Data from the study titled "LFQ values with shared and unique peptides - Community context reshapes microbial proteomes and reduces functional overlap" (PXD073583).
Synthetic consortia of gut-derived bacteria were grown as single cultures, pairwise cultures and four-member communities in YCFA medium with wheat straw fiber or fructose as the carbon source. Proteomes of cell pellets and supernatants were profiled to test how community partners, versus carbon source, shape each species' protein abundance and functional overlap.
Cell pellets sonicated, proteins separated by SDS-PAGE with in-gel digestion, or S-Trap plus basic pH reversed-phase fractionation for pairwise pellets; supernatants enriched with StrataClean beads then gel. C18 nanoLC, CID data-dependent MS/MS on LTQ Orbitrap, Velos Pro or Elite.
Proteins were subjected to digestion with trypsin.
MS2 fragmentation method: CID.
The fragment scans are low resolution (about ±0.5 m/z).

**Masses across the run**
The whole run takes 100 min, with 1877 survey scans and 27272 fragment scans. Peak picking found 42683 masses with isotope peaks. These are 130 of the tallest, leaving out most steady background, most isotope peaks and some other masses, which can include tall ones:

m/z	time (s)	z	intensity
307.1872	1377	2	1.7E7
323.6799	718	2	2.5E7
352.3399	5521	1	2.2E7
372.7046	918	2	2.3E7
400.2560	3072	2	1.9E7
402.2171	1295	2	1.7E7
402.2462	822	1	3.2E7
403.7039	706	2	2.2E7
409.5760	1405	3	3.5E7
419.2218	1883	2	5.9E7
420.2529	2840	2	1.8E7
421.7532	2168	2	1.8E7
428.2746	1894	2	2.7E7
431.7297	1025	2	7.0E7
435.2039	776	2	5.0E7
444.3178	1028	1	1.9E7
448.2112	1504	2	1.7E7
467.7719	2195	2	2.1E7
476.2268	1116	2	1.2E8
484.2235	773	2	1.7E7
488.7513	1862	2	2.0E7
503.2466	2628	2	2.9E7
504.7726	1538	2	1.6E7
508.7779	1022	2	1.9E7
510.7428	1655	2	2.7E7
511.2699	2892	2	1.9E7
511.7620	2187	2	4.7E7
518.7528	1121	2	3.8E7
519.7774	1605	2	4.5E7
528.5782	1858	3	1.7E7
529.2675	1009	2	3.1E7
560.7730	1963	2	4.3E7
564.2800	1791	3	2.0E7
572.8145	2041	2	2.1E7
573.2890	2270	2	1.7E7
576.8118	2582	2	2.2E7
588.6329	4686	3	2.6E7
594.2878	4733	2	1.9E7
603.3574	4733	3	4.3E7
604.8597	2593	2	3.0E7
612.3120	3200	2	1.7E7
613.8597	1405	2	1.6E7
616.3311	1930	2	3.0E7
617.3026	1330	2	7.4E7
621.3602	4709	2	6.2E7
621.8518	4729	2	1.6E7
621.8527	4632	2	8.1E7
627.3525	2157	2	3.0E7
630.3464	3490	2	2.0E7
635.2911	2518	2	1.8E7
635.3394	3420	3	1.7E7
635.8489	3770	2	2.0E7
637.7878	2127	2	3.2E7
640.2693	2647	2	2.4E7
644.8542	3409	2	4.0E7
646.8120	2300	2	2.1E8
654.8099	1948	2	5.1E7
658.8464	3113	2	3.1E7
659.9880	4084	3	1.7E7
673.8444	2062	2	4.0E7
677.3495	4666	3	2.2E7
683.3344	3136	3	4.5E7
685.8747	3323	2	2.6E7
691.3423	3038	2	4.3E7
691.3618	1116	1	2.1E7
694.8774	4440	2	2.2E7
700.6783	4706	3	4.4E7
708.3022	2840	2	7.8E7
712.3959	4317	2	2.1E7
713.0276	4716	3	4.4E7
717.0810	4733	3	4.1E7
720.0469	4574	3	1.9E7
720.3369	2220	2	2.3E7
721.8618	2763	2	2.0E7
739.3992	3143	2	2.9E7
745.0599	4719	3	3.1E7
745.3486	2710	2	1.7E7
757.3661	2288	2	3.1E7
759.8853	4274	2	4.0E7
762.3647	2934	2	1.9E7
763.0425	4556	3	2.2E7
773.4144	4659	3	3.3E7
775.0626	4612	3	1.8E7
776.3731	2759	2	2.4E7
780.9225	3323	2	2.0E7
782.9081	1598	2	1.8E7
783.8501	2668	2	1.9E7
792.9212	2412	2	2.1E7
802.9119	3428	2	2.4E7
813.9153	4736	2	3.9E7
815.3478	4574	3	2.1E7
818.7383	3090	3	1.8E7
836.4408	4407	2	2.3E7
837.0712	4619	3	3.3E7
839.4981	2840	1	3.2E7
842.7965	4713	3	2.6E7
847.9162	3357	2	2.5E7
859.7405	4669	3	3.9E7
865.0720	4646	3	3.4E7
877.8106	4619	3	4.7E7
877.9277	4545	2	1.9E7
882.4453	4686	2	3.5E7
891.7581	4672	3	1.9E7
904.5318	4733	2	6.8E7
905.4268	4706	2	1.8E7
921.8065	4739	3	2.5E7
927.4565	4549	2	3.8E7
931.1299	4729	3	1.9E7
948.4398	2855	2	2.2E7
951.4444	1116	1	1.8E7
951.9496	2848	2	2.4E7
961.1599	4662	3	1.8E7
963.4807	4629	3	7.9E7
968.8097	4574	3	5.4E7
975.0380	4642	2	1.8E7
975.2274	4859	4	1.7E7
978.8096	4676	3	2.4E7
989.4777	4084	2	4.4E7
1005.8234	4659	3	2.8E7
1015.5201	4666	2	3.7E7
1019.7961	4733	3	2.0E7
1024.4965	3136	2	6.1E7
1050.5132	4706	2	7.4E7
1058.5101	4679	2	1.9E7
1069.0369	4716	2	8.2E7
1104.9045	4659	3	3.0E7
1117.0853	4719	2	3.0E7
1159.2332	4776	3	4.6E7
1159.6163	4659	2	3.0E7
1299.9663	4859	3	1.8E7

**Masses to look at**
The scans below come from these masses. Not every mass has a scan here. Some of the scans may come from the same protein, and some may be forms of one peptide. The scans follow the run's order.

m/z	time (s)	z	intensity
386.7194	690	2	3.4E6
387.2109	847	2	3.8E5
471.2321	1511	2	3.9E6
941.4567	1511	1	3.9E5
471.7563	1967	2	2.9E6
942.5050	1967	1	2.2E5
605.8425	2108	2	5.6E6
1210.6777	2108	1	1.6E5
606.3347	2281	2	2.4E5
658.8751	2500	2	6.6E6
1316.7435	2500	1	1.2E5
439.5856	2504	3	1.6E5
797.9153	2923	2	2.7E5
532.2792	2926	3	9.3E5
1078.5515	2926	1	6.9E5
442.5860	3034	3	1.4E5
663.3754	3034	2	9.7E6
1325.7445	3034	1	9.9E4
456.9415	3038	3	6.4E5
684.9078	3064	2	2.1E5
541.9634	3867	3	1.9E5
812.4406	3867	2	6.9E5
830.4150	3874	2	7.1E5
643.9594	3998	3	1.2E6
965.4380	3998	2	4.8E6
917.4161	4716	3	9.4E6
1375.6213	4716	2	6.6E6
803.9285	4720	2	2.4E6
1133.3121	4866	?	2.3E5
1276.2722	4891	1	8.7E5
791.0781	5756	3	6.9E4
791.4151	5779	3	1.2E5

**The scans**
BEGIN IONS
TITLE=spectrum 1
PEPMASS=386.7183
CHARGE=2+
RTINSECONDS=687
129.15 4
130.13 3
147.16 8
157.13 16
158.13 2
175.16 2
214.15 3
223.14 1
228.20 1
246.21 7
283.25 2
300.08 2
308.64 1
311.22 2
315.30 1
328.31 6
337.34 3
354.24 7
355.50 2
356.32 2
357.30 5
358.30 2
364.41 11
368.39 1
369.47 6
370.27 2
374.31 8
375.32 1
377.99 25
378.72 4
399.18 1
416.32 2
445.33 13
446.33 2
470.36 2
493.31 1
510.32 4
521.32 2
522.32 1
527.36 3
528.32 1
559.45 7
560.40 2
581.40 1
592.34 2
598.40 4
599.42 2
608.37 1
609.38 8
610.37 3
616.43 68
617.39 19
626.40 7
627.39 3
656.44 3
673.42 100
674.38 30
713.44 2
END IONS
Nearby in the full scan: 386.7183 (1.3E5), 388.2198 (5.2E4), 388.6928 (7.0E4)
Assignments:
147.16  y1
246.21  y2
374.31  y3
445.33  y4
559.45  y5
616.43  y6
673.42  y7
337.34  y7^2
157.13  b2
214.15  b3
328.31  b4
527.36  b6
626.40  b7
357.30  y3-NH3
656.44  y7-NH3
510.32  b6-NH3
609.38  b7-NH3
377.99  prec-H2O^2
358.30  y3-NH3 13C
375.32  y3 13C
446.33  y4 13C
528.32  b6 13C
560.40  y5 13C
610.37  b7-NH3 13C
617.39  y6 13C
627.39  b7 13C
674.38  y7 13C
Suggested sequence: VGGNAQVK (prob. 99%)
Source protein: ATP synthase subunit alpha (atpA, A0A1M6BYB3, Butyrivibrio fibrisolvens)

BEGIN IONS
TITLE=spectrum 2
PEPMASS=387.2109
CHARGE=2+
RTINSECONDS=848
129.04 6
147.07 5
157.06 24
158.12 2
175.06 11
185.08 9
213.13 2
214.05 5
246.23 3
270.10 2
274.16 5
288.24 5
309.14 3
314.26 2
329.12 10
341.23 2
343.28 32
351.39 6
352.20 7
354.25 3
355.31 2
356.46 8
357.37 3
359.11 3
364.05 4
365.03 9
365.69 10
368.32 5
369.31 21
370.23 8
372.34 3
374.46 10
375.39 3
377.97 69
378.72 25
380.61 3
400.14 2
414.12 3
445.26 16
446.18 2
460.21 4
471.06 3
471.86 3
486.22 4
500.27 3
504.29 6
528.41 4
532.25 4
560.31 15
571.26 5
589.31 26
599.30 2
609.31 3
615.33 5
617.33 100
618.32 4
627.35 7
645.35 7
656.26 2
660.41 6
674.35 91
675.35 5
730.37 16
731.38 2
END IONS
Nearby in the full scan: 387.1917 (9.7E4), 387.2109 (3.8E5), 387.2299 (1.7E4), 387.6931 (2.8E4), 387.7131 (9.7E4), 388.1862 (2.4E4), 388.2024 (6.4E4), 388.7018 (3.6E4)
Compared with scan 1, the neutral mass is about 0.99 Da heavier. Shared peaks include scan 1's b2, b3, y1, y2 and y4.
Assignments:
147.07  y1
246.23  y2
445.26  y4
560.31  y5
617.33  y6
674.35  y7
157.06  b2
214.05  b3
329.12  b4
400.14  b5
627.35  b7
609.31  b7-H2O
500.27  a6
377.97  prec-H2O^2
446.18  y4 13C
618.32  y6 13C
675.35  y7 13C
Suggested sequence: VGGN(deam)AQVK (prob. 99%)
Source protein: ATP synthase subunit alpha (atpA, A0A1M6BYB3, Butyrivibrio fibrisolvens)

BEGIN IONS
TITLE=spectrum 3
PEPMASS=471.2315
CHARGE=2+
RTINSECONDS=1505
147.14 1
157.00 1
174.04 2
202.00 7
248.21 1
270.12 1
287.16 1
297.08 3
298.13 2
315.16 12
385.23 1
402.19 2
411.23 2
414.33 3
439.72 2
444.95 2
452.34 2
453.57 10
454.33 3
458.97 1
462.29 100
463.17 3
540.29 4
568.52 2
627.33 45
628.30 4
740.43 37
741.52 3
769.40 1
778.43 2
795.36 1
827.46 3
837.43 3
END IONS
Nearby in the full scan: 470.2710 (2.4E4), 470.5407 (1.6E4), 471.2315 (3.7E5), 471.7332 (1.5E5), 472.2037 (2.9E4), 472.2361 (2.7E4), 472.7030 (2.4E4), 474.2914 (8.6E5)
Assignments:
147.14  y1
248.21  y2
411.23  y3
540.29  y4
627.33  y5
740.43  y6
827.46  y7
414.33  y7^2
202.00  b2
315.16  b3
402.19  b4
795.36  b7
297.08  b3-H2O
385.23  b4-NH3
778.43  b7-NH3
174.04  a2
287.16  a3
462.29  prec-H2O^2
628.30  y5 13C
741.52  y6 13C
Suggested sequence: NSLSEYTK (prob. 99%)
Source protein: ATP synthase subunit alpha (atpA, A0A1M6BYB3, Butyrivibrio fibrisolvens)

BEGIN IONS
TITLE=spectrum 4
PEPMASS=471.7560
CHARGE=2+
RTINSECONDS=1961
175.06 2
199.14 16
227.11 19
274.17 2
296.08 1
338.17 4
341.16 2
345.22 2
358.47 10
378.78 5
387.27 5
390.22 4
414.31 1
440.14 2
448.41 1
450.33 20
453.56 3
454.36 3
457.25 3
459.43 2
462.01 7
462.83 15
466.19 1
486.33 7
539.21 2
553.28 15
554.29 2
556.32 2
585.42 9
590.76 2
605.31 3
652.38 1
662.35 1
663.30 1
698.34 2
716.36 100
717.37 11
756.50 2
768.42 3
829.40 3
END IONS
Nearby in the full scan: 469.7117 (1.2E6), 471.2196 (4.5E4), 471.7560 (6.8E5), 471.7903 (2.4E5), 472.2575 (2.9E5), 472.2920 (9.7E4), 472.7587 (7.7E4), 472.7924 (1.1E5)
Assignments:
175.06  y1
338.17  y2
466.19  y3
553.28  y4
716.36  y5
358.47  y5^2
829.40  y6
227.11  b2
390.22  b3
605.31  b5
768.42  b6
199.14  a2
462.83  prec-H2O^2
554.29  y4 13C
717.37  y5 13C
Suggested sequence: LLYSQYR (prob. 95%); else LIYSQYR (prob. 5%)
I/L variants: identical fragment masses.
Source protein: ATP synthase subunit alpha (atpA, A0A1M6BYB3, Butyrivibrio fibrisolvens)

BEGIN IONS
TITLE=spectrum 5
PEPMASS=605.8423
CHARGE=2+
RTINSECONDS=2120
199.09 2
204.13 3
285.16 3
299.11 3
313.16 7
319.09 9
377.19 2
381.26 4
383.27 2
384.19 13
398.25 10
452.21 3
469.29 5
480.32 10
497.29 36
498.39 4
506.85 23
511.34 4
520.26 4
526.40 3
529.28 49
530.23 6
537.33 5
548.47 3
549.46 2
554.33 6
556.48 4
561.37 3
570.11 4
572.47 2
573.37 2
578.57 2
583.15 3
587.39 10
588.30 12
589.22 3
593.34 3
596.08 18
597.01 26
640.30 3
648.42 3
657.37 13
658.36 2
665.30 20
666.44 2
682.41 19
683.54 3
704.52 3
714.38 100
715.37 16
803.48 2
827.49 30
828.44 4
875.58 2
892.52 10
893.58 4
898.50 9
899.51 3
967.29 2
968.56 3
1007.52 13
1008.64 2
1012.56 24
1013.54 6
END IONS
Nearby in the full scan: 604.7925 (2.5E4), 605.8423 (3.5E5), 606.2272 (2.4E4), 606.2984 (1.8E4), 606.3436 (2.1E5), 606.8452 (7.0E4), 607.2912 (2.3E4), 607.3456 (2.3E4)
Assignments:
204.13  y2
319.09  y3
529.28  y5
657.37  y6
714.38  y7
827.49  y8
898.50  y9
1012.56  y10
506.85  y10^2
199.09  b2
313.16  b3
384.19  b4
497.29  b5
554.33  b6
682.41  b7
892.52  b9
1007.52  b10
511.34  y5-H2O
640.30  y6-NH3
480.32  b5-NH3
537.33  b6-NH3
665.30  b7-NH3
875.58  b9-NH3
285.16  a3
469.29  a5
597.01  prec-H2O^2
498.39  b5 13C
530.23  y5 13C
658.36  y6 13C
666.44  b7-NH3 13C
683.54  b7 13C
715.37  y7 13C
828.44  y8 13C
893.58  b9 13C
899.51  y9 13C
1008.64  b10 13C
1013.54  y10 13C
Suggested sequence: VVNALGQPIDGK (prob. 99%)
Source protein: ATP synthase subunit alpha (atpA, A0A1M6BYB3, Butyrivibrio fibrisolvens)

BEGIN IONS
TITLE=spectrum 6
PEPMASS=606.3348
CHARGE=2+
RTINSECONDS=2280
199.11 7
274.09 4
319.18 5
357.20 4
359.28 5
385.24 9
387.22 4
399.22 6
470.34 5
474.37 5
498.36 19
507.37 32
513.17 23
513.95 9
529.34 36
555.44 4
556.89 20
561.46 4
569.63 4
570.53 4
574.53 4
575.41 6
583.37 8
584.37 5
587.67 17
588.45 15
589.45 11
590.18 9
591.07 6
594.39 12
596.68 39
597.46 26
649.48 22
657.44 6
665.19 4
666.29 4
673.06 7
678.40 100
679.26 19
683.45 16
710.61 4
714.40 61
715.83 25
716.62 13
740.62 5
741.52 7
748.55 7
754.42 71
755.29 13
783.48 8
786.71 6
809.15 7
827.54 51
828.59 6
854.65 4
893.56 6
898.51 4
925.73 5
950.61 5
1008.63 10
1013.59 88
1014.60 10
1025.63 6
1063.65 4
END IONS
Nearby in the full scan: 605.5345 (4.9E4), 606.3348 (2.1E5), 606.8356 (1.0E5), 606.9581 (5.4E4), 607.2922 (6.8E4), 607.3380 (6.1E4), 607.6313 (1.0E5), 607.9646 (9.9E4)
Relative to scan 5, the neutral mass is about 0.98 Da heavier. The peaks in common include scan 5's b2, y3, y5, y6, y7, y8 and y9.
Assignments:
319.18  y3
529.34  y5
657.44  y6
714.40  y7
827.54  y8
898.51  y9
1013.59  y10
507.37  y10^2
556.89  y11^2
199.11  b2
385.24  b4
498.36  b5
555.44  b6
683.45  b7
893.56  b9
1008.63  b10
357.20  a4
470.34  a5
828.59  y8 13C
1014.60  y10 13C
Suggested sequence: VVN(deam)ALGQPIDGK (prob. 99%)
Source protein: ATP synthase subunit alpha (atpA, A0A1M6BYB3, Butyrivibrio fibrisolvens)

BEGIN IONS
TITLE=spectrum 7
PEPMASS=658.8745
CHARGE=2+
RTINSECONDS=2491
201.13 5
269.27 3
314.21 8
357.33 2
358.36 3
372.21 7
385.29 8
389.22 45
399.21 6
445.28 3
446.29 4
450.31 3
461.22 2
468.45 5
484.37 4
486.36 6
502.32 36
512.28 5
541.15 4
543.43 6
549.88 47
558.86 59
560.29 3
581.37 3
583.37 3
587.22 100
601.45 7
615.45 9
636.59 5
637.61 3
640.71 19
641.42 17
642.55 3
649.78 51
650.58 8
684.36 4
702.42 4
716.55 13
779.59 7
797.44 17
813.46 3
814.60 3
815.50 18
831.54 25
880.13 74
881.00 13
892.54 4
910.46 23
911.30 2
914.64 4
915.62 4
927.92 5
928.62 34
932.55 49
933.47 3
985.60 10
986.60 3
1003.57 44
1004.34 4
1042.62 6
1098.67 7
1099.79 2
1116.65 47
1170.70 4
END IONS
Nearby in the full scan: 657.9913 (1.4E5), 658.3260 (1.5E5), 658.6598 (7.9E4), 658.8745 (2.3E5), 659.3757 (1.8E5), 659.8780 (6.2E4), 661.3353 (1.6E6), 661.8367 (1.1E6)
Assignments:
389.22  y3
502.32  y4
615.45  y5
716.55  y6
831.54  y7
932.55  y8
1003.57  y9
1116.65  y10
558.86  y10^2
201.13  b2
314.21  b3
385.29  b4
486.36  b5
601.45  b6
702.42  b7
815.50  b8
928.62  b9
1042.62  b10
1170.70  b11
372.21  y3-NH3
484.37  y4-H2O
813.46  y7-H2O
985.60  y9-H2O
1098.67  y10-H2O
549.88  y10-H2O^2
468.45  b5-H2O
583.37  b6-H2O
684.36  b7-H2O
797.44  b8-H2O
910.46  b9-H2O
357.33  a4
649.78  prec-H2O^2
911.30  b9-H2O 13C
933.47  y8 13C
1099.79  y10-H2O 13C
Suggested sequence: TVIATDTIINQK (prob. 99%)
Source protein: ATP synthase subunit alpha (atpA, A0A1M6BYB3, Butyrivibrio fibrisolvens)

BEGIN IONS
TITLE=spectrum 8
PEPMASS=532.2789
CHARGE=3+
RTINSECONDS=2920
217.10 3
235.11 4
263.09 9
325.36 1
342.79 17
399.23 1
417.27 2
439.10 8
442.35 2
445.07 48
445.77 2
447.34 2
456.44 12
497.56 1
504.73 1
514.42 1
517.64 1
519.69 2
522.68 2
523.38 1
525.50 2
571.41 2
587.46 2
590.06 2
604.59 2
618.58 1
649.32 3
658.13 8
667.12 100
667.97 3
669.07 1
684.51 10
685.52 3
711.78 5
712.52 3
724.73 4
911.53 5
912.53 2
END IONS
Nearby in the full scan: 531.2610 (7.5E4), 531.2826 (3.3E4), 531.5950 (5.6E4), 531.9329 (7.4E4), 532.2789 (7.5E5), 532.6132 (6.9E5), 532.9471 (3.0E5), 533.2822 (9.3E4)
Assignments:
417.27  y3
684.51  y6
342.79  y6^2
667.12  y12^2
445.07  y12^3
724.73  y13^2
263.09  b2
911.53  b8
456.44  b8^2
658.13  y12-H2O^2
447.34  b8-H2O^2
235.11  a2
685.52  y6 13C
912.53  b8 13C
Suggested sequence: FDPIEHTAPGIIER (prob. 99%)
Source protein: ATP synthase subunit alpha (atpA, A0A1M6BYB3, Butyrivibrio fibrisolvens)

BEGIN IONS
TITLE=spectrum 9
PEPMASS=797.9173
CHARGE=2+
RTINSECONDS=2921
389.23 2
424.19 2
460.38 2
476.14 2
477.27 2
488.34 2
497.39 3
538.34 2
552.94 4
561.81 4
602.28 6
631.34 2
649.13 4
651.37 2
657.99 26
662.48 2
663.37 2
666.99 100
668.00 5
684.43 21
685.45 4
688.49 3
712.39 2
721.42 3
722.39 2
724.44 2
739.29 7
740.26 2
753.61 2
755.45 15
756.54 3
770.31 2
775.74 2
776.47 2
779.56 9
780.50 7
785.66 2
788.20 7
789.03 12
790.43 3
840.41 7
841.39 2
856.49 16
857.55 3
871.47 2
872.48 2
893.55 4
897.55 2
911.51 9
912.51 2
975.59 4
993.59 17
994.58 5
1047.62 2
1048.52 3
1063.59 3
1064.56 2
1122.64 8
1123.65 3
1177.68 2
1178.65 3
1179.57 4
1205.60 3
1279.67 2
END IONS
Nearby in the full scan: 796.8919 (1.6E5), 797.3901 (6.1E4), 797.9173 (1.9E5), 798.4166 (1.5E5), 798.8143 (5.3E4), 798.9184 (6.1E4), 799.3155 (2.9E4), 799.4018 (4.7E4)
The same neutral mass as scan 8, at another charge and at about the same time. Shared peaks include scan 8's b8, y6 and y12^2.
Assignments:
684.43  y6
755.45  y7
856.49  y8
993.59  y9
497.39  y9^2
1122.64  y10
561.81  y10^2
666.99  y12^2
602.28  b5
739.29  b6
840.41  b7
911.51  b8
1178.65  b11
975.59  y9-H2O
657.99  y12-H2O^2
721.42  b6-H2O
893.55  b8-H2O
1048.52  b10-NH3
789.03  prec-H2O^2
685.45  y6 13C
740.26  b6 13C
756.54  y7 13C
841.39  b7 13C
857.55  y8 13C
912.51  b8 13C
994.58  y9 13C
1123.65  y10 13C
Suggested sequence: FDPIEHTAPGIIER (prob. 99%)
Source protein: ATP synthase subunit alpha (atpA, A0A1M6BYB3, Butyrivibrio fibrisolvens)

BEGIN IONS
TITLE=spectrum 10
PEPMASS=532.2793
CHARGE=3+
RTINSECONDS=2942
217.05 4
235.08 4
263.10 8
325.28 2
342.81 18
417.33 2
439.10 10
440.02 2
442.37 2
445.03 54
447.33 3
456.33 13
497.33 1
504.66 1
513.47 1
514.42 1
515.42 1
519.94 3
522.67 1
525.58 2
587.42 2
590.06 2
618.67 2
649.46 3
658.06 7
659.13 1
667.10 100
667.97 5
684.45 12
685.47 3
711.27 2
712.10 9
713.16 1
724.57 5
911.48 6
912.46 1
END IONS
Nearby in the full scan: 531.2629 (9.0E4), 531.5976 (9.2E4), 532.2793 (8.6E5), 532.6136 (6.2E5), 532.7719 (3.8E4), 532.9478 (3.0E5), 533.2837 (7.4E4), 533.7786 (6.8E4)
Same precursor as scan 8 and at about the same time. Shared peaks include that scan's b8, b8^2, y3, y6, y6^2, y12^2, y12^3 and y13^2.
Assignments:
417.33  y3
587.42  y5
684.45  y6
342.81  y6^2
667.10  y12^2
445.03  y12^3
724.57  y13^2
263.10  b2
911.48  b8
456.33  b8^2
590.06  b11^2
658.06  y12-H2O^2
439.10  y12-H2O^3
447.33  b8-H2O^2
235.08  a2
685.47  y6 13C
912.46  b8 13C
Suggested sequence: FDPIEHTAPGIIER (prob. 99%)
Source protein: ATP synthase subunit alpha (atpA, A0A1M6BYB3, Butyrivibrio fibrisolvens)

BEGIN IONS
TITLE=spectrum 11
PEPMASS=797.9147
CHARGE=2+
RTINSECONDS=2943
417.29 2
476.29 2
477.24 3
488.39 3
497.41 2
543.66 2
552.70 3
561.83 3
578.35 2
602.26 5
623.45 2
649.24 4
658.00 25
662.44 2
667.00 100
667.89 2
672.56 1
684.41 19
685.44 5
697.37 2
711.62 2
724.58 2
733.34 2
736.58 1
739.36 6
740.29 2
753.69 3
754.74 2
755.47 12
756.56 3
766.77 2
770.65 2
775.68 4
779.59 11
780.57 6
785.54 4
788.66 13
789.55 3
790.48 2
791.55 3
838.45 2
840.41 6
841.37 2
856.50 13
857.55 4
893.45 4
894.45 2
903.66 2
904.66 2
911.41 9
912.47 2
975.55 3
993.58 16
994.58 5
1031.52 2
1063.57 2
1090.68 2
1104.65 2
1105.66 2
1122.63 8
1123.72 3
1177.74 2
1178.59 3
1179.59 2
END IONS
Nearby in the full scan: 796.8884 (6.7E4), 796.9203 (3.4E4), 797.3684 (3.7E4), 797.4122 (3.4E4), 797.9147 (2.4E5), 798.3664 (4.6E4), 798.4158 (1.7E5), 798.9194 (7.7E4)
Same neutral mass as scan 8, in a different charge state and at about the same time. The peaks in common include scan 8's b8, y6, y12^2 and y13^2.
Assignments:
684.41  y6
755.47  y7
856.50  y8
993.58  y9
1122.63  y10
561.83  y10^2
667.00  y12^2
724.58  y13^2
602.26  b5
739.36  b6
840.41  b7
911.41  b8
1178.59  b11
975.55  y9-H2O
658.00  y12-H2O^2
893.45  b8-H2O
788.66  prec-H2O^2
685.44  y6 13C
740.29  b6 13C
756.56  y7 13C
841.37  b7 13C
857.55  y8 13C
894.45  b8-H2O 13C
912.47  b8 13C
994.58  y9 13C
1123.72  y10 13C
1179.59  b11 13C
Suggested sequence: FDPIEHTAPGIIER (prob. 99%)
Source protein: ATP synthase subunit alpha (atpA, A0A1M6BYB3, Butyrivibrio fibrisolvens)

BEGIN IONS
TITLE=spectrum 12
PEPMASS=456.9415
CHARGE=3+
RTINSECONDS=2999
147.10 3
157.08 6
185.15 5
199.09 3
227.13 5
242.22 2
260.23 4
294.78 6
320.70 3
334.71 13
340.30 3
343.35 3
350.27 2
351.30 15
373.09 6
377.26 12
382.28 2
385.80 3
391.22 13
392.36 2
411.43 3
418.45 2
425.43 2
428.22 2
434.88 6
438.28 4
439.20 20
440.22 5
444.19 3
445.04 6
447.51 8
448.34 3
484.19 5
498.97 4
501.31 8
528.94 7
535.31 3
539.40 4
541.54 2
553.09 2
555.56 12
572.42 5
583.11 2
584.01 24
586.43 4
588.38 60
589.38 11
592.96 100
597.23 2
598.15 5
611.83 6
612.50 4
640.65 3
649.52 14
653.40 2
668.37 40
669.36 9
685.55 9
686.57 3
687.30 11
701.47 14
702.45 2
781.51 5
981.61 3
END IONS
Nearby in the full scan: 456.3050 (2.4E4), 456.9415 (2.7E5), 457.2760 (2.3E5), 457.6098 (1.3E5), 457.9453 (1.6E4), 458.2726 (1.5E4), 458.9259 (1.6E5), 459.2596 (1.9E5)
Assignments:
147.10  y1
260.23  y2
501.31  y4
588.38  y5
701.47  y6
351.30  y6^2
528.94  y9^2
592.96  y10^2
649.52  y11^2
185.15  b2
539.40  b5
668.37  b6
334.71  b6^2
781.51  b7
391.22  b7^2
434.88  b8^2
498.97  b9^2
555.56  b10^2
611.83  b11^2
242.22  y2-H2O
584.01  y10-H2O^2
589.38  y5 13C
669.36  b6 13C
702.45  y6 13C
Suggested sequence: ALKPEEISQIIK (prob. 99%)
Source protein: ATP synthase subunit alpha (atpA, A0A1M6BYB3, Butyrivibrio fibrisolvens)

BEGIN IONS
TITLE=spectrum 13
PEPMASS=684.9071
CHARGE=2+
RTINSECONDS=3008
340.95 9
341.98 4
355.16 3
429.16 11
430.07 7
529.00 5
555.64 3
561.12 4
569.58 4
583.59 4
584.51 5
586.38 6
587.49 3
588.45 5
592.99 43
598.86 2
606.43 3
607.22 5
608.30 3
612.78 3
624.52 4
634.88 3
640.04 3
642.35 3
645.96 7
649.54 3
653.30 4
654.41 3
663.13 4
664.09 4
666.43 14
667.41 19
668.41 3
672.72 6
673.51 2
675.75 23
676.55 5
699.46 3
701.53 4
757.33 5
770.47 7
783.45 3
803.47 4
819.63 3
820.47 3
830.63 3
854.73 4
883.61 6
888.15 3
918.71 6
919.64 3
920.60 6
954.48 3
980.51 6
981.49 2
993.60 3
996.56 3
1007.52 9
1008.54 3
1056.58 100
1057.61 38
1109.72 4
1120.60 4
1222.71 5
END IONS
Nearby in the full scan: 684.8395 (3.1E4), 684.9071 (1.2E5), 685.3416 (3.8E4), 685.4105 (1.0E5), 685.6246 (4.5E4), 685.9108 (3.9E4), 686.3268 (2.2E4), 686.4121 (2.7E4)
The same neutral mass as scan 12, in a different charge state and at about the same time. Shared peaks include that scan's y5, y6 and y10^2.
Assignments:
588.45  y5
701.53  y6
830.63  y7
1056.58  y9
592.99  y10^2
996.56  b9
1109.72  b10
1222.71  b11
675.75  prec-H2O^2
1057.61  y9 13C
Suggested sequence: ALKPEEISQIIK (prob. 99%)
Source protein: ATP synthase subunit alpha (atpA, A0A1M6BYB3, Butyrivibrio fibrisolvens)

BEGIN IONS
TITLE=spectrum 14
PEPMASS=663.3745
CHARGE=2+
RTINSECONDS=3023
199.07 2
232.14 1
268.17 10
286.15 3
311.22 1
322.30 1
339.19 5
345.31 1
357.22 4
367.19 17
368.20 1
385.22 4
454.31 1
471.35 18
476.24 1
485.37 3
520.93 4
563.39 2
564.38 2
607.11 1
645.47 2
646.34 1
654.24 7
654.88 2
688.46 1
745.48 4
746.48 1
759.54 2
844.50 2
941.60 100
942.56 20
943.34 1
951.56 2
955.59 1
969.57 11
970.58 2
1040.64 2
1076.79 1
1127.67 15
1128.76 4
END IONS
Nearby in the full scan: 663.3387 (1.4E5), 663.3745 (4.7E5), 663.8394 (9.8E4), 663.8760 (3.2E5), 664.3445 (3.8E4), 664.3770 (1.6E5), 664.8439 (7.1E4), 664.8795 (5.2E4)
Assignments:
345.31  y3
745.48  y7
941.60  y9
471.35  y9^2
520.93  y10^2
1127.67  y11
286.15  b3
385.22  b4
268.17  b3-H2O
367.19  b4-H2O
357.22  a4
368.20  b4-H2O 13C
746.48  y7 13C
942.56  y9 13C
1128.76  y11 13C
Suggested sequence: VVSVPVGDEVLGR (prob. 99%)
Source protein: ATP synthase subunit alpha (atpA, A0A1M6BYB3, Butyrivibrio fibrisolvens)

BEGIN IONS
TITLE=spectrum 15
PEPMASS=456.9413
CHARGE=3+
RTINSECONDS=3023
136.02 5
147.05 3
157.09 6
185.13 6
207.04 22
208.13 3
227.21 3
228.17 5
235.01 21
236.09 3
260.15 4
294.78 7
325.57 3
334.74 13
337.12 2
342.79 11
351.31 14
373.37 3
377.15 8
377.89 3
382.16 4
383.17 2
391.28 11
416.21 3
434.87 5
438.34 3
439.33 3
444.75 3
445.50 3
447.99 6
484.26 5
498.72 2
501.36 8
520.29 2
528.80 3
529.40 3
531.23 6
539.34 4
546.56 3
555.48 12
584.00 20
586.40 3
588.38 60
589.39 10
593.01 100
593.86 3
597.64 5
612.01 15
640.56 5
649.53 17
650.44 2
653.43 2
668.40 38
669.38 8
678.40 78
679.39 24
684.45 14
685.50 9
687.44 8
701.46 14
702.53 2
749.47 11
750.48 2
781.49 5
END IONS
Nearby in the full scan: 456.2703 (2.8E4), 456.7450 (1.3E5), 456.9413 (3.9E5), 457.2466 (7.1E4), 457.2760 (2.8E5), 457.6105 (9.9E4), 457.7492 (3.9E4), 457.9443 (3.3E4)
The same precursor as scan 12 and at about the same time. Shared peaks include scan 12's y2, y4, y5, y6, y6^2, y9^2, y10^2 and y11^2.
Assignments:
147.05  y1
260.15  y2
373.37  y3
501.36  y4
588.38  y5
701.46  y6
351.31  y6^2
528.80  y9^2
593.01  y10^2
649.53  y11^2
185.13  b2
539.34  b5
668.40  b6
334.74  b6^2
781.49  b7
391.28  b7^2
555.48  b10^2
612.01  b11^2
684.45  y6-NH3
584.00  y10-H2O^2
589.39  y5 13C
669.38  b6 13C
702.53  y6 13C
Suggested sequence: ALKPEEISQIIK (prob. 99%)
Source protein: ATP synthase subunit alpha (atpA, A0A1M6BYB3, Butyrivibrio fibrisolvens)

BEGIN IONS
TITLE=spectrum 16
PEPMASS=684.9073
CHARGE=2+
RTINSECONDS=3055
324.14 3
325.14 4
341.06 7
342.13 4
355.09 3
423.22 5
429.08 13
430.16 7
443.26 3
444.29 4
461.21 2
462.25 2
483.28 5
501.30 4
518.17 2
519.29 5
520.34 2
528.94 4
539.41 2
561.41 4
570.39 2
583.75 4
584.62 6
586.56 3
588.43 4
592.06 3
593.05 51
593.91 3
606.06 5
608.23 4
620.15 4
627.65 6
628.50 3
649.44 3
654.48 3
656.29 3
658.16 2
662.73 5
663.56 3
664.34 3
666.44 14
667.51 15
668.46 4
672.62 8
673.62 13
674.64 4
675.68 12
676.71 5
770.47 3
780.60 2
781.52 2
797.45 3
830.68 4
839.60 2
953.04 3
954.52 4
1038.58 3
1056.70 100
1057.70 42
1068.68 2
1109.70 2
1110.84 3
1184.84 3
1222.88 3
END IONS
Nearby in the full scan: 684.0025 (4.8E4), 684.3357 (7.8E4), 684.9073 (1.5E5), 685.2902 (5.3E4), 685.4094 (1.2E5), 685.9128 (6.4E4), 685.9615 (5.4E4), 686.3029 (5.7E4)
The same precursor as scan 13. The peaks in common include that scan's b10, b11, y5, y9 and y10^2.
Assignments:
588.43  y5
1056.70  y9
1184.84  y10
593.05  y10^2
649.44  y11^2
539.41  b5
668.46  b6
781.52  b7
1109.70  b10
1222.88  b11
1038.58  y9-H2O
1057.70  y9 13C
Suggested sequence: ALKPEEISQIIK (prob. 99%)
Source protein: ATP synthase subunit alpha (atpA, A0A1M6BYB3, Butyrivibrio fibrisolvens)

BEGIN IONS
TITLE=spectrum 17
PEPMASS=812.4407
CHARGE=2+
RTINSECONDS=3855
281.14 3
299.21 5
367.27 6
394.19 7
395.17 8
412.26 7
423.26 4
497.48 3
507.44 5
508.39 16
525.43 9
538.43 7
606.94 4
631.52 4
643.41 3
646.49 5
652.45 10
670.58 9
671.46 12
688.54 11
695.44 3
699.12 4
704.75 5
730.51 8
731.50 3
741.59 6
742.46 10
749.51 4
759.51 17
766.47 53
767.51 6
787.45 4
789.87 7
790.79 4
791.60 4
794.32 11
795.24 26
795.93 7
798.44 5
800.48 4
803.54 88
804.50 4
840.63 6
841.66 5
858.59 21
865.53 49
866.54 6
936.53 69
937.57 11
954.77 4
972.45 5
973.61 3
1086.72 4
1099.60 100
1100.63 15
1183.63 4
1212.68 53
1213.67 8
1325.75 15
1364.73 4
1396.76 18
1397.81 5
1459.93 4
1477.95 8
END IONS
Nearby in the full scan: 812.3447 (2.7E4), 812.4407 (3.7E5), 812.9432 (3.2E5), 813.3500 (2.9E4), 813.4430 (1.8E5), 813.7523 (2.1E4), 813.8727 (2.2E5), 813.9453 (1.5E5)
Assignments:
423.26  y3
538.43  y4
652.45  y5
766.47  y6
865.53  y7
936.53  y8
1099.60  y9
1212.68  y10
606.94  y10^2
1325.75  y11
1396.76  y12
699.12  y12^2
299.21  b3
412.26  b4
525.43  b5
688.54  b6
759.51  b7
858.59  b8
1086.72  b10
1364.73  b12
749.51  y6-NH3
281.14  b3-H2O
395.17  b4-NH3
507.44  b5-H2O
508.39  b5-NH3
670.58  b6-H2O
671.46  b6-NH3
741.59  b7-H2O
742.46  b7-NH3
840.63  b8-H2O
1183.63  b11-H2O
1459.93  b13-H2O
497.48  a5
803.54  prec-H2O^2
767.51  y6 13C
866.54  y7 13C
937.57  y8 13C
1100.63  y9 13C
1213.67  y10 13C
1397.81  y12 13C
Suggested sequence: QVAILYAVNNDYLK (prob. 99%)
Source protein: ATP synthase subunit alpha (atpA, A0A1M6BYB3, Butyrivibrio fibrisolvens)

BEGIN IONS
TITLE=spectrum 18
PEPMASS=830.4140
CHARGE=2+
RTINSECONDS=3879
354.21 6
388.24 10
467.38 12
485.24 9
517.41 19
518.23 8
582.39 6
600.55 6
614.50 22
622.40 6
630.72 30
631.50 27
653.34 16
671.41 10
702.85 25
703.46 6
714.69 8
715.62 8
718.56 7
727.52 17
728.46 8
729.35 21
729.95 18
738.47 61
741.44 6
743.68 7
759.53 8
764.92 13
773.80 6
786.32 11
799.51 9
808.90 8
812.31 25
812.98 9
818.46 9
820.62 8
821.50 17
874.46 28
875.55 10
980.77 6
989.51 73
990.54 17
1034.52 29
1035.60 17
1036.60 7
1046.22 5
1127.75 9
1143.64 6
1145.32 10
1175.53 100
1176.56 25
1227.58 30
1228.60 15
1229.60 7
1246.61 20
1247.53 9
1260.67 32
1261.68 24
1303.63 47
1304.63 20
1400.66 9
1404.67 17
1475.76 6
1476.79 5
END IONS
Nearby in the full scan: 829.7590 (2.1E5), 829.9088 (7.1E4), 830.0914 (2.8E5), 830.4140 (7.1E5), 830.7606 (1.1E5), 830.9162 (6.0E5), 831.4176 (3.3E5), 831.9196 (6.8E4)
Assignments:
388.24  y4
517.41  y5
759.53  y7
874.46  y8
989.51  y9
1175.53  y10
1246.61  y11
1303.63  y12
1404.67  y13
702.85  y13^2
1475.76  y14
738.47  y14^2
773.80  y15^2
485.24  b6
671.41  b7
786.32  b8
1143.64  b11
1400.66  b14
741.44  y7-H2O
729.35  y14-H2O^2
764.92  y15-H2O^2
467.38  b6-H2O
653.34  b7-H2O
821.50  prec-H2O^2
518.23  y5 13C
875.55  y8 13C
990.54  y9 13C
1176.56  y10 13C
1247.53  y11 13C
1304.63  y12 13C
1476.79  y14 13C
Suggested sequence: IAATGAWDDEIEGALK (prob. 99%)
Source protein: ATP synthase subunit alpha (atpA, A0A1M6BYB3, Butyrivibrio fibrisolvens)

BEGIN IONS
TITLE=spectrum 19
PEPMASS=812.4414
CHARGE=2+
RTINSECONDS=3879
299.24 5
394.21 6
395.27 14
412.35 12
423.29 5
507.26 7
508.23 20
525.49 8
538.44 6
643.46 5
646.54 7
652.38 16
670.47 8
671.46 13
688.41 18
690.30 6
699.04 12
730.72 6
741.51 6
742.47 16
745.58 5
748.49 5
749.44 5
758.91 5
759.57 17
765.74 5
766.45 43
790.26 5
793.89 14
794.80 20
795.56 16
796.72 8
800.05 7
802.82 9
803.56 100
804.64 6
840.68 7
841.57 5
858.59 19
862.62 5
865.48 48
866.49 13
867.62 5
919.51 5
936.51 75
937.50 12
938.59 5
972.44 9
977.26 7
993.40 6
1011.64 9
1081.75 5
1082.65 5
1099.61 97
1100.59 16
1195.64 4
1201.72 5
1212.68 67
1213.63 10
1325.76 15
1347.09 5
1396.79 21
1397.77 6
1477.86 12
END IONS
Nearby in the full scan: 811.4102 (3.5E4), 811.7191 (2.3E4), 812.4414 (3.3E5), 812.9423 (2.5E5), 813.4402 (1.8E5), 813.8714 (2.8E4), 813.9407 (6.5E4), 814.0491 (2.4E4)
The same precursor as scan 17 and at about the same time. Shared peaks include that scan's y6, y7, y8, y9, y10, y11, y12 and y12^2.
Assignments:
423.29  y3
538.44  y4
652.38  y5
766.45  y6
865.48  y7
936.51  y8
1099.61  y9
1212.68  y10
1325.76  y11
1396.79  y12
699.04  y12^2
299.24  b3
412.35  b4
525.49  b5
688.41  b6
759.57  b7
858.59  b8
1201.72  b11
1477.86  b13
749.44  y6-NH3
919.51  y8-NH3
1195.64  y10-NH3
394.21  b4-H2O
395.27  b4-NH3
507.26  b5-H2O
508.23  b5-NH3
670.47  b6-H2O
671.46  b6-NH3
741.51  b7-H2O
742.47  b7-NH3
840.68  b8-H2O
803.56  prec-H2O^2
866.49  y7 13C
937.50  y8 13C
1100.59  y9 13C
1213.63  y10 13C
1397.77  y12 13C
Suggested sequence: QVAILYAVNNDYLK (prob. 99%)
Source protein: ATP synthase subunit alpha (atpA, A0A1M6BYB3, Butyrivibrio fibrisolvens)

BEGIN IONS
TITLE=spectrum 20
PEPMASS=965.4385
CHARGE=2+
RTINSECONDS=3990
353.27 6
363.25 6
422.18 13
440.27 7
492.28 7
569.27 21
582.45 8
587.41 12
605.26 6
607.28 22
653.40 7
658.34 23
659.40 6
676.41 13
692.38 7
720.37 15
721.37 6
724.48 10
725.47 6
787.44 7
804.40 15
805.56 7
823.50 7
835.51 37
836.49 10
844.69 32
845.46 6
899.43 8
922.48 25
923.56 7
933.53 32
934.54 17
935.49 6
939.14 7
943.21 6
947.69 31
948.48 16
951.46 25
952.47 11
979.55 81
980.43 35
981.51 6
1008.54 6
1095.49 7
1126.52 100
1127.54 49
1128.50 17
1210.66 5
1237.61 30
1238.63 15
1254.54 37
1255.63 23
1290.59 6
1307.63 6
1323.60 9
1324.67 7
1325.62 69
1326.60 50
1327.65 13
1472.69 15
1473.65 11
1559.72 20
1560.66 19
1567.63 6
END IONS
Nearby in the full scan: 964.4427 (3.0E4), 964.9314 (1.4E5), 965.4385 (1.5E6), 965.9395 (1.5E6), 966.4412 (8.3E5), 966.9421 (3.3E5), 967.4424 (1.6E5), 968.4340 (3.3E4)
Assignments:
363.25  y3
492.28  y4
607.28  y5
720.37  y6
835.51  y7
922.48  y8
979.55  y9
1126.52  y10
1254.54  y11
1325.62  y12
1472.69  y13
1559.72  y14
844.69  y15^2
605.26  b5
676.41  b6
804.40  b7
951.46  b8
1008.54  b9
1095.49  b10
1210.66  b11
1323.60  b12
1567.63  b14
1307.63  y12-H2O
353.27  b3-H2O
440.27  b4-H2O
587.41  b5-H2O
658.34  b6-H2O
787.44  b7-NH3
933.53  b8-H2O
721.37  y6 13C
805.56  b7 13C
836.49  y7 13C
934.54  b8-H2O 13C
952.47  b8 13C
980.43  y9 13C
1127.54  y10 13C
1255.63  y11 13C
1324.67  b12 13C
1326.60  y12 13C
1473.65  y13 13C
1560.66  y14 13C
Suggested sequence: ELQSFAQFGSDLDEDTK (prob. 99%)
Source protein: ATP synthase subunit alpha (atpA, A0A1M6BYB3, Butyrivibrio fibrisolvens)

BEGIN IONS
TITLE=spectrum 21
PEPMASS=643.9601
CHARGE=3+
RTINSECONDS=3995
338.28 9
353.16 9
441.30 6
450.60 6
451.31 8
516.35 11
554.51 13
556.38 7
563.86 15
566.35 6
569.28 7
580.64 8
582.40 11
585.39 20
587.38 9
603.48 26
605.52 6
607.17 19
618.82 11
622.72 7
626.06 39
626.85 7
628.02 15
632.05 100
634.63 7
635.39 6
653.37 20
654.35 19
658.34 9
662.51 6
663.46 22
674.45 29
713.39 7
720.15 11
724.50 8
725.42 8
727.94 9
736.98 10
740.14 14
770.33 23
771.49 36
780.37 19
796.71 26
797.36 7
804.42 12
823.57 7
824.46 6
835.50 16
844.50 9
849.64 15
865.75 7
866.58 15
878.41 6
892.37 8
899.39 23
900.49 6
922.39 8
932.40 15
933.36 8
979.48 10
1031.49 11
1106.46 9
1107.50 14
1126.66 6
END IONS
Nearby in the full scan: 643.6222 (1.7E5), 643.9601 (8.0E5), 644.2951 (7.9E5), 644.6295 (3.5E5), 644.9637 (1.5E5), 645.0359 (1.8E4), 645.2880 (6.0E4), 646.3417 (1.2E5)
Same neutral mass as scan 20, in a different charge state and at about the same time. Recurring here: that scan's b7, y5, y7, y8, y9, y10 and y15^2.
Assignments:
607.17  y5
835.50  y7
922.39  y8
979.48  y9
1126.66  y10
563.86  y10^2
628.02  y11^2
663.46  y12^2
736.98  y13^2
780.37  y14^2
844.50  y15^2
804.42  b7
662.51  b12^2
771.49  y14-H2O^2
353.16  b3-H2O
441.30  b4-NH3
587.38  b5-H2O
658.34  b6-H2O
653.37  b12-H2O^2
720.15  b13^2 or y6
Suggested sequence: ELQSFAQFGSDLDEDTK (prob. 99%)
Source protein: ATP synthase subunit alpha (atpA, A0A1M6BYB3, Butyrivibrio fibrisolvens)

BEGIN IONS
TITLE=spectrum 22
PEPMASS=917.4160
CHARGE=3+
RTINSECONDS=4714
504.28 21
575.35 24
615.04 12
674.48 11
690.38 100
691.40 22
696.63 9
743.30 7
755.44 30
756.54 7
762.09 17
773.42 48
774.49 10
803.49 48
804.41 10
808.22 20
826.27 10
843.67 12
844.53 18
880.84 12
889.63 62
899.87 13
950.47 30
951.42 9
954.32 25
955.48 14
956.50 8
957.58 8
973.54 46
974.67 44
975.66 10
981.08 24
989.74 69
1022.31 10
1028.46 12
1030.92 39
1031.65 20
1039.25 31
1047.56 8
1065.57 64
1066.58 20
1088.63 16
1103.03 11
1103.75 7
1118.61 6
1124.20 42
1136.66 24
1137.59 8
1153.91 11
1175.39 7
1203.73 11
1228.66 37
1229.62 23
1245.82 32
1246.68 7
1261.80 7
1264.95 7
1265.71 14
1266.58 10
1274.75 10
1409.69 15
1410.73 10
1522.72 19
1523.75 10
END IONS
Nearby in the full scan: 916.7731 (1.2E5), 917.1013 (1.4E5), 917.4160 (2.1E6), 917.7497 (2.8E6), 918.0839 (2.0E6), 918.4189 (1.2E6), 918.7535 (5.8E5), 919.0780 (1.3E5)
Assignments:
504.28  y5
575.35  y6
690.38  y7
803.49  y8
950.47  y9
1065.57  y10
1228.66  y11
615.04  y11^2
743.30  y14^2
808.22  y15^2
889.63  y16^2
954.32  y17^2
989.74  y18^2
1039.25  y19^2
1103.03  y20^2
1153.91  y21^2
1261.80  y23^2
674.48  b6
773.42  b7
844.53  b8
973.54  b9
1136.66  b10
1265.71  b11
1409.69  b13
1522.72  b14
762.09  b14^2
843.67  b15^2
1030.92  b18^2
1088.63  b19^2
1124.20  b20^2
1245.82  b22^2
1047.56  y10-H2O
755.44  b7-H2O
1118.61  b10-H2O
691.40  y7 13C
756.54  b7-H2O 13C
774.49  b7 13C
804.41  y8 13C
951.42  y9 13C
1066.58  y10 13C
1137.59  b10 13C
1229.62  y11 13C
1266.58  b11 13C
1410.73  b13 13C
1523.75  b14 13C
Suggested sequence: EVDTTQVAEYESGLYDFLDANEGGK (prob. 99%)
Source protein: ATP synthase subunit alpha (atpA, A0A1M6BYB3, Butyrivibrio fibrisolvens)

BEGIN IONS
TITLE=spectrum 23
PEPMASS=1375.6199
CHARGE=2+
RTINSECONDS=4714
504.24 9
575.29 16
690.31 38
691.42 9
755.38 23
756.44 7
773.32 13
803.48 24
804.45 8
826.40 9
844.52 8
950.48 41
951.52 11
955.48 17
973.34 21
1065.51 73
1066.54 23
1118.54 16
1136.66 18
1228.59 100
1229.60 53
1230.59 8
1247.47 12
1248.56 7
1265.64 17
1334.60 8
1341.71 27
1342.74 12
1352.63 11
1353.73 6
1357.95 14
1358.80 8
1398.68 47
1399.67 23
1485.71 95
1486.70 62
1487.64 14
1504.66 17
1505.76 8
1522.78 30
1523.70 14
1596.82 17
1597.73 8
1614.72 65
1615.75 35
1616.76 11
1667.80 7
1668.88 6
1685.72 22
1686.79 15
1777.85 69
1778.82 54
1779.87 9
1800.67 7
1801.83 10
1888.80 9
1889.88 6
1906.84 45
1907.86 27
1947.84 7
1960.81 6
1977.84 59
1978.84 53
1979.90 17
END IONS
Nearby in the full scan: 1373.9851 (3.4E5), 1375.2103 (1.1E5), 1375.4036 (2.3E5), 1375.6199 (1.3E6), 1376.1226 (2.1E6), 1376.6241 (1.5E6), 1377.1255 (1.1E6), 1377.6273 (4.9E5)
Same neutral mass as scan 22, in a different charge state and at about the same time. The peaks in common include scan 22's b14, y5, y6, y7, y8, y9, y10 and y11.
Assignments:
504.24  y5
575.29  y6
690.31  y7
803.48  y8
950.48  y9
1065.51  y10
1228.59  y11
1341.71  y12
1398.68  y13
1485.71  y14
1614.72  y15
1777.85  y16
1906.84  y17
1977.84  y18
773.32  b7
844.52  b8
973.34  b9
1136.66  b10
1265.64  b11
1352.63  b12
1522.78  b14
1685.72  b15
1800.67  b16
1947.84  b17
1596.82  y15-H2O
1888.80  y17-H2O
1960.81  y18-NH3
755.38  b7-H2O
826.40  b8-H2O
955.48  b9-H2O
1118.54  b10-H2O
1247.47  b11-H2O
1334.60  b12-H2O
1504.66  b14-H2O
1667.80  b15-H2O
691.42  y7 13C
804.45  y8 13C
951.52  y9 13C
1066.54  y10 13C
1229.60  y11 13C
1342.74  y12 13C
1353.73  b12 13C
1399.67  y13 13C
1486.70  y14 13C
1505.76  b14-H2O 13C
1523.70  b14 13C
1615.75  y15 13C
1686.79  b15 13C
1778.82  y16 13C
1907.86  y17 13C
1978.84  y18 13C
Suggested sequence: EVDTTQVAEYESGLYDFLDANEGGK (prob. 99%)
Source protein: ATP synthase subunit alpha (atpA, A0A1M6BYB3, Butyrivibrio fibrisolvens)

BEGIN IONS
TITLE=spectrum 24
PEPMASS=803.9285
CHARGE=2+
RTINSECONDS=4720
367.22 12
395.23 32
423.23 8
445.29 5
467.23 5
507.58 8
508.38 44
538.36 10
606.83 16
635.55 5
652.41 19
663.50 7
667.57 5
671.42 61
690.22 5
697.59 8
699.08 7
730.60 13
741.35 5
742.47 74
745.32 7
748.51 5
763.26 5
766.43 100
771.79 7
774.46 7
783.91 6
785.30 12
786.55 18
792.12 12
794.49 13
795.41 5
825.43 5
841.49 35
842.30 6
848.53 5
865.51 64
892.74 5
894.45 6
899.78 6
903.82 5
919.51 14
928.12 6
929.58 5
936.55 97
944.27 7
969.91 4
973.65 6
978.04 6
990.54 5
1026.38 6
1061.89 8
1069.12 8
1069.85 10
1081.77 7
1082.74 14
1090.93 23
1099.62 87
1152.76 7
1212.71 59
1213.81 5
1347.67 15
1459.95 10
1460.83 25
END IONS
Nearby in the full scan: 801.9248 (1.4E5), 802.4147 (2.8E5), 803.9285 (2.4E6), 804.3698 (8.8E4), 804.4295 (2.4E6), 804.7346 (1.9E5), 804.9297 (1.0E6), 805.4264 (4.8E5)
Against scan 17, the neutral mass is about 17.02 Da lighter. Recurring here: scan 17's y5, y6, y7, y8, y9, y10, y10^2 and y12^2. Shifted by that mass: that scan's b4 to 395.23, b5 to 508.38, b6 to 671.42, b7 to 742.47, b8 to 841.49.
Assignments:
423.23  y3
538.36  y4
652.41  y5
766.43  y6
865.51  y7
936.55  y8
1099.62  y9
1212.71  y10
606.83  y10^2
663.50  y11^2
699.08  y12^2
395.23  b4
508.38  b5
671.42  b6
742.47  b7
841.49  b8
1347.67  b12
1460.83  b13
848.53  y7-NH3
919.51  y8-NH3
367.22  a4
842.30  b8 13C
1213.81  y10 13C
Suggested sequence: (pyro)-QVAILYAVNNDYLK (prob. 99%)
Source protein: ATP synthase subunit alpha (atpA, A0A1M6BYB3, Butyrivibrio fibrisolvens)

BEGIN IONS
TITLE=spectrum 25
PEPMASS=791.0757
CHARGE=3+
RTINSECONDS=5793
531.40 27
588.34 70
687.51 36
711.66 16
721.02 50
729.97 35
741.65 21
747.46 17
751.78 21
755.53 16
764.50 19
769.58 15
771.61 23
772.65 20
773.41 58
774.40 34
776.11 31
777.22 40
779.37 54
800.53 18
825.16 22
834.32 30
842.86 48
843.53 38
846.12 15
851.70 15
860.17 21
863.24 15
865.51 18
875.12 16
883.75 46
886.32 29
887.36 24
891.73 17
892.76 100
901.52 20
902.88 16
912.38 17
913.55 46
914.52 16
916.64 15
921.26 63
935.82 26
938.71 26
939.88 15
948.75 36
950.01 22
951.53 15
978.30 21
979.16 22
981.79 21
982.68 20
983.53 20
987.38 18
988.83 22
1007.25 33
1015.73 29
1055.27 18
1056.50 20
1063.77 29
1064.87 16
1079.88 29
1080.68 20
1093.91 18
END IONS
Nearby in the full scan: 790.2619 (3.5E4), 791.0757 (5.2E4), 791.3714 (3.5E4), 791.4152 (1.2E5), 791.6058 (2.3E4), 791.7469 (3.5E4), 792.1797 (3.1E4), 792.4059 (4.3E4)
Assignments:
531.40  y5
588.34  y6
687.51  y7
913.55  y9
729.97  b14^2
842.86  b16^2
892.76  b17^2
921.26  b18^2
1007.25  b20^2
1063.77  b21^2
800.53  y8 or y16^2
914.52  y9 13C
Suggested sequence: HYSAAIEQAETGTVILVGDGIAR (prob. 90%)
Source protein: ATP synthase subunit alpha (atpA, A0A1M6BYB3, Butyrivibrio fibrisolvens)

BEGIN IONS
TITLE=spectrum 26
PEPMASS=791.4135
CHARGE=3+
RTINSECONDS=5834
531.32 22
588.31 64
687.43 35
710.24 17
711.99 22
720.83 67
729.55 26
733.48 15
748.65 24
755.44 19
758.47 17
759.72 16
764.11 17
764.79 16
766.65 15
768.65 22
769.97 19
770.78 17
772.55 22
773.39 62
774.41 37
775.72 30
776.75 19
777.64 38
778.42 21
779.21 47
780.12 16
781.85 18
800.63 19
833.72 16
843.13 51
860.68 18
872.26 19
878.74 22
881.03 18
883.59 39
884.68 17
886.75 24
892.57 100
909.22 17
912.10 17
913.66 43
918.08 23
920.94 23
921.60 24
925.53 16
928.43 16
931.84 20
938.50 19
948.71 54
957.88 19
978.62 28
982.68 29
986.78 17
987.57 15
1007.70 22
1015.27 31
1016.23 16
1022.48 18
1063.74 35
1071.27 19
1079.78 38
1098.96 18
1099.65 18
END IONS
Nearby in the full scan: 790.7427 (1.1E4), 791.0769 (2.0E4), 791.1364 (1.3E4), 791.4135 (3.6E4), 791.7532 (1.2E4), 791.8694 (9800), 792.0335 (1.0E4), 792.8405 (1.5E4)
Assignments:
531.32  y5
588.31  y6
687.43  y7
913.66  y9
843.13  b16^2
892.57  b17^2
978.62  b19^2
1063.74  b21^2
800.63  y8 or y16^2
Suggested sequence: HYSAAIEQAETGTVILVGDGIAR picked at isotope +1 (prob. 90%)
Source protein: ATP synthase subunit alpha (atpA, A0A1M6BYB3, Butyrivibrio fibrisolvens)

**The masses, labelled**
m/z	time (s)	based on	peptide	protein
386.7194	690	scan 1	VGGNAQVK	atpA
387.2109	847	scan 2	VGGN(deam)AQVK	atpA
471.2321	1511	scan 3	NSLSEYTK	atpA
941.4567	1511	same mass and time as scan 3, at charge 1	NSLSEYTK	atpA
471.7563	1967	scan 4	LLYSQYR	atpA
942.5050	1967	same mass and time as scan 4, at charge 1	LLYSQYR	atpA
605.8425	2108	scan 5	VVNALGQPIDGK	atpA
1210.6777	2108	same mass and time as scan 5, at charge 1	VVNALGQPIDGK	atpA
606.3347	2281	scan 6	VVN(deam)ALGQPIDGK	atpA
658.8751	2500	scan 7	TVIATDTIINQK	atpA
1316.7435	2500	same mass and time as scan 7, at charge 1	TVIATDTIINQK	atpA
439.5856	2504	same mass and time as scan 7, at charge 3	TVIATDTIINQK	atpA
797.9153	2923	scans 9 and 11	FDPIEHTAPGIIER	atpA
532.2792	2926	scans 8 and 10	FDPIEHTAPGIIER	atpA
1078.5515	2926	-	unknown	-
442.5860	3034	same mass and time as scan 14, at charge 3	VVSVPVGDEVLGR	atpA
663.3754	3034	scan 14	VVSVPVGDEVLGR	atpA
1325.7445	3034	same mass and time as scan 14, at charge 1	VVSVPVGDEVLGR	atpA
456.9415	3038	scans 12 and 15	ALKPEEISQIIK	atpA
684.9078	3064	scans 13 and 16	ALKPEEISQIIK	atpA
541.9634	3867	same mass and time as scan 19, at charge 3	QVAILYAVNNDYLK	atpA
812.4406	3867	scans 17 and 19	QVAILYAVNNDYLK	atpA
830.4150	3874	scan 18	IAATGAWDDEIEGALK	atpA
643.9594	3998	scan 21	ELQSFAQFGSDLDEDTK	atpA
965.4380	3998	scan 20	ELQSFAQFGSDLDEDTK	atpA
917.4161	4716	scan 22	EVDTTQVAEYESGLYDFLDANEGGK	atpA
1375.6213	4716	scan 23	EVDTTQVAEYESGLYDFLDANEGGK	atpA
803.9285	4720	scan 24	(pyro)-QVAILYAVNNDYLK	atpA
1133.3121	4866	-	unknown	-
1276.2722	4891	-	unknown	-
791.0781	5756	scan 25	HYSAAIEQAETGTVILVGDGIAR	atpA
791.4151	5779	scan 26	HYSAAIEQAETGTVILVGDGIAR picked at isotope +1	atpA

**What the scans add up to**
- Scans 1, 2, 3, 4, 5, 6, 7, 8, 9, 10, 11, 12, 13, 14, 15, 16, 17, 18, 19, 20, 21, 22, 23, 24, 25 and 26: 13 peptides of ATP synthase subunit alpha (atpA, A0A1M6BYB3, Butyrivibrio fibrisolvens). These scans cover residues 2-13, 18-40, 94-118, 126-139, 176-187, 366-373, 384-407, 433-471 and 477-500 of its 506 residues.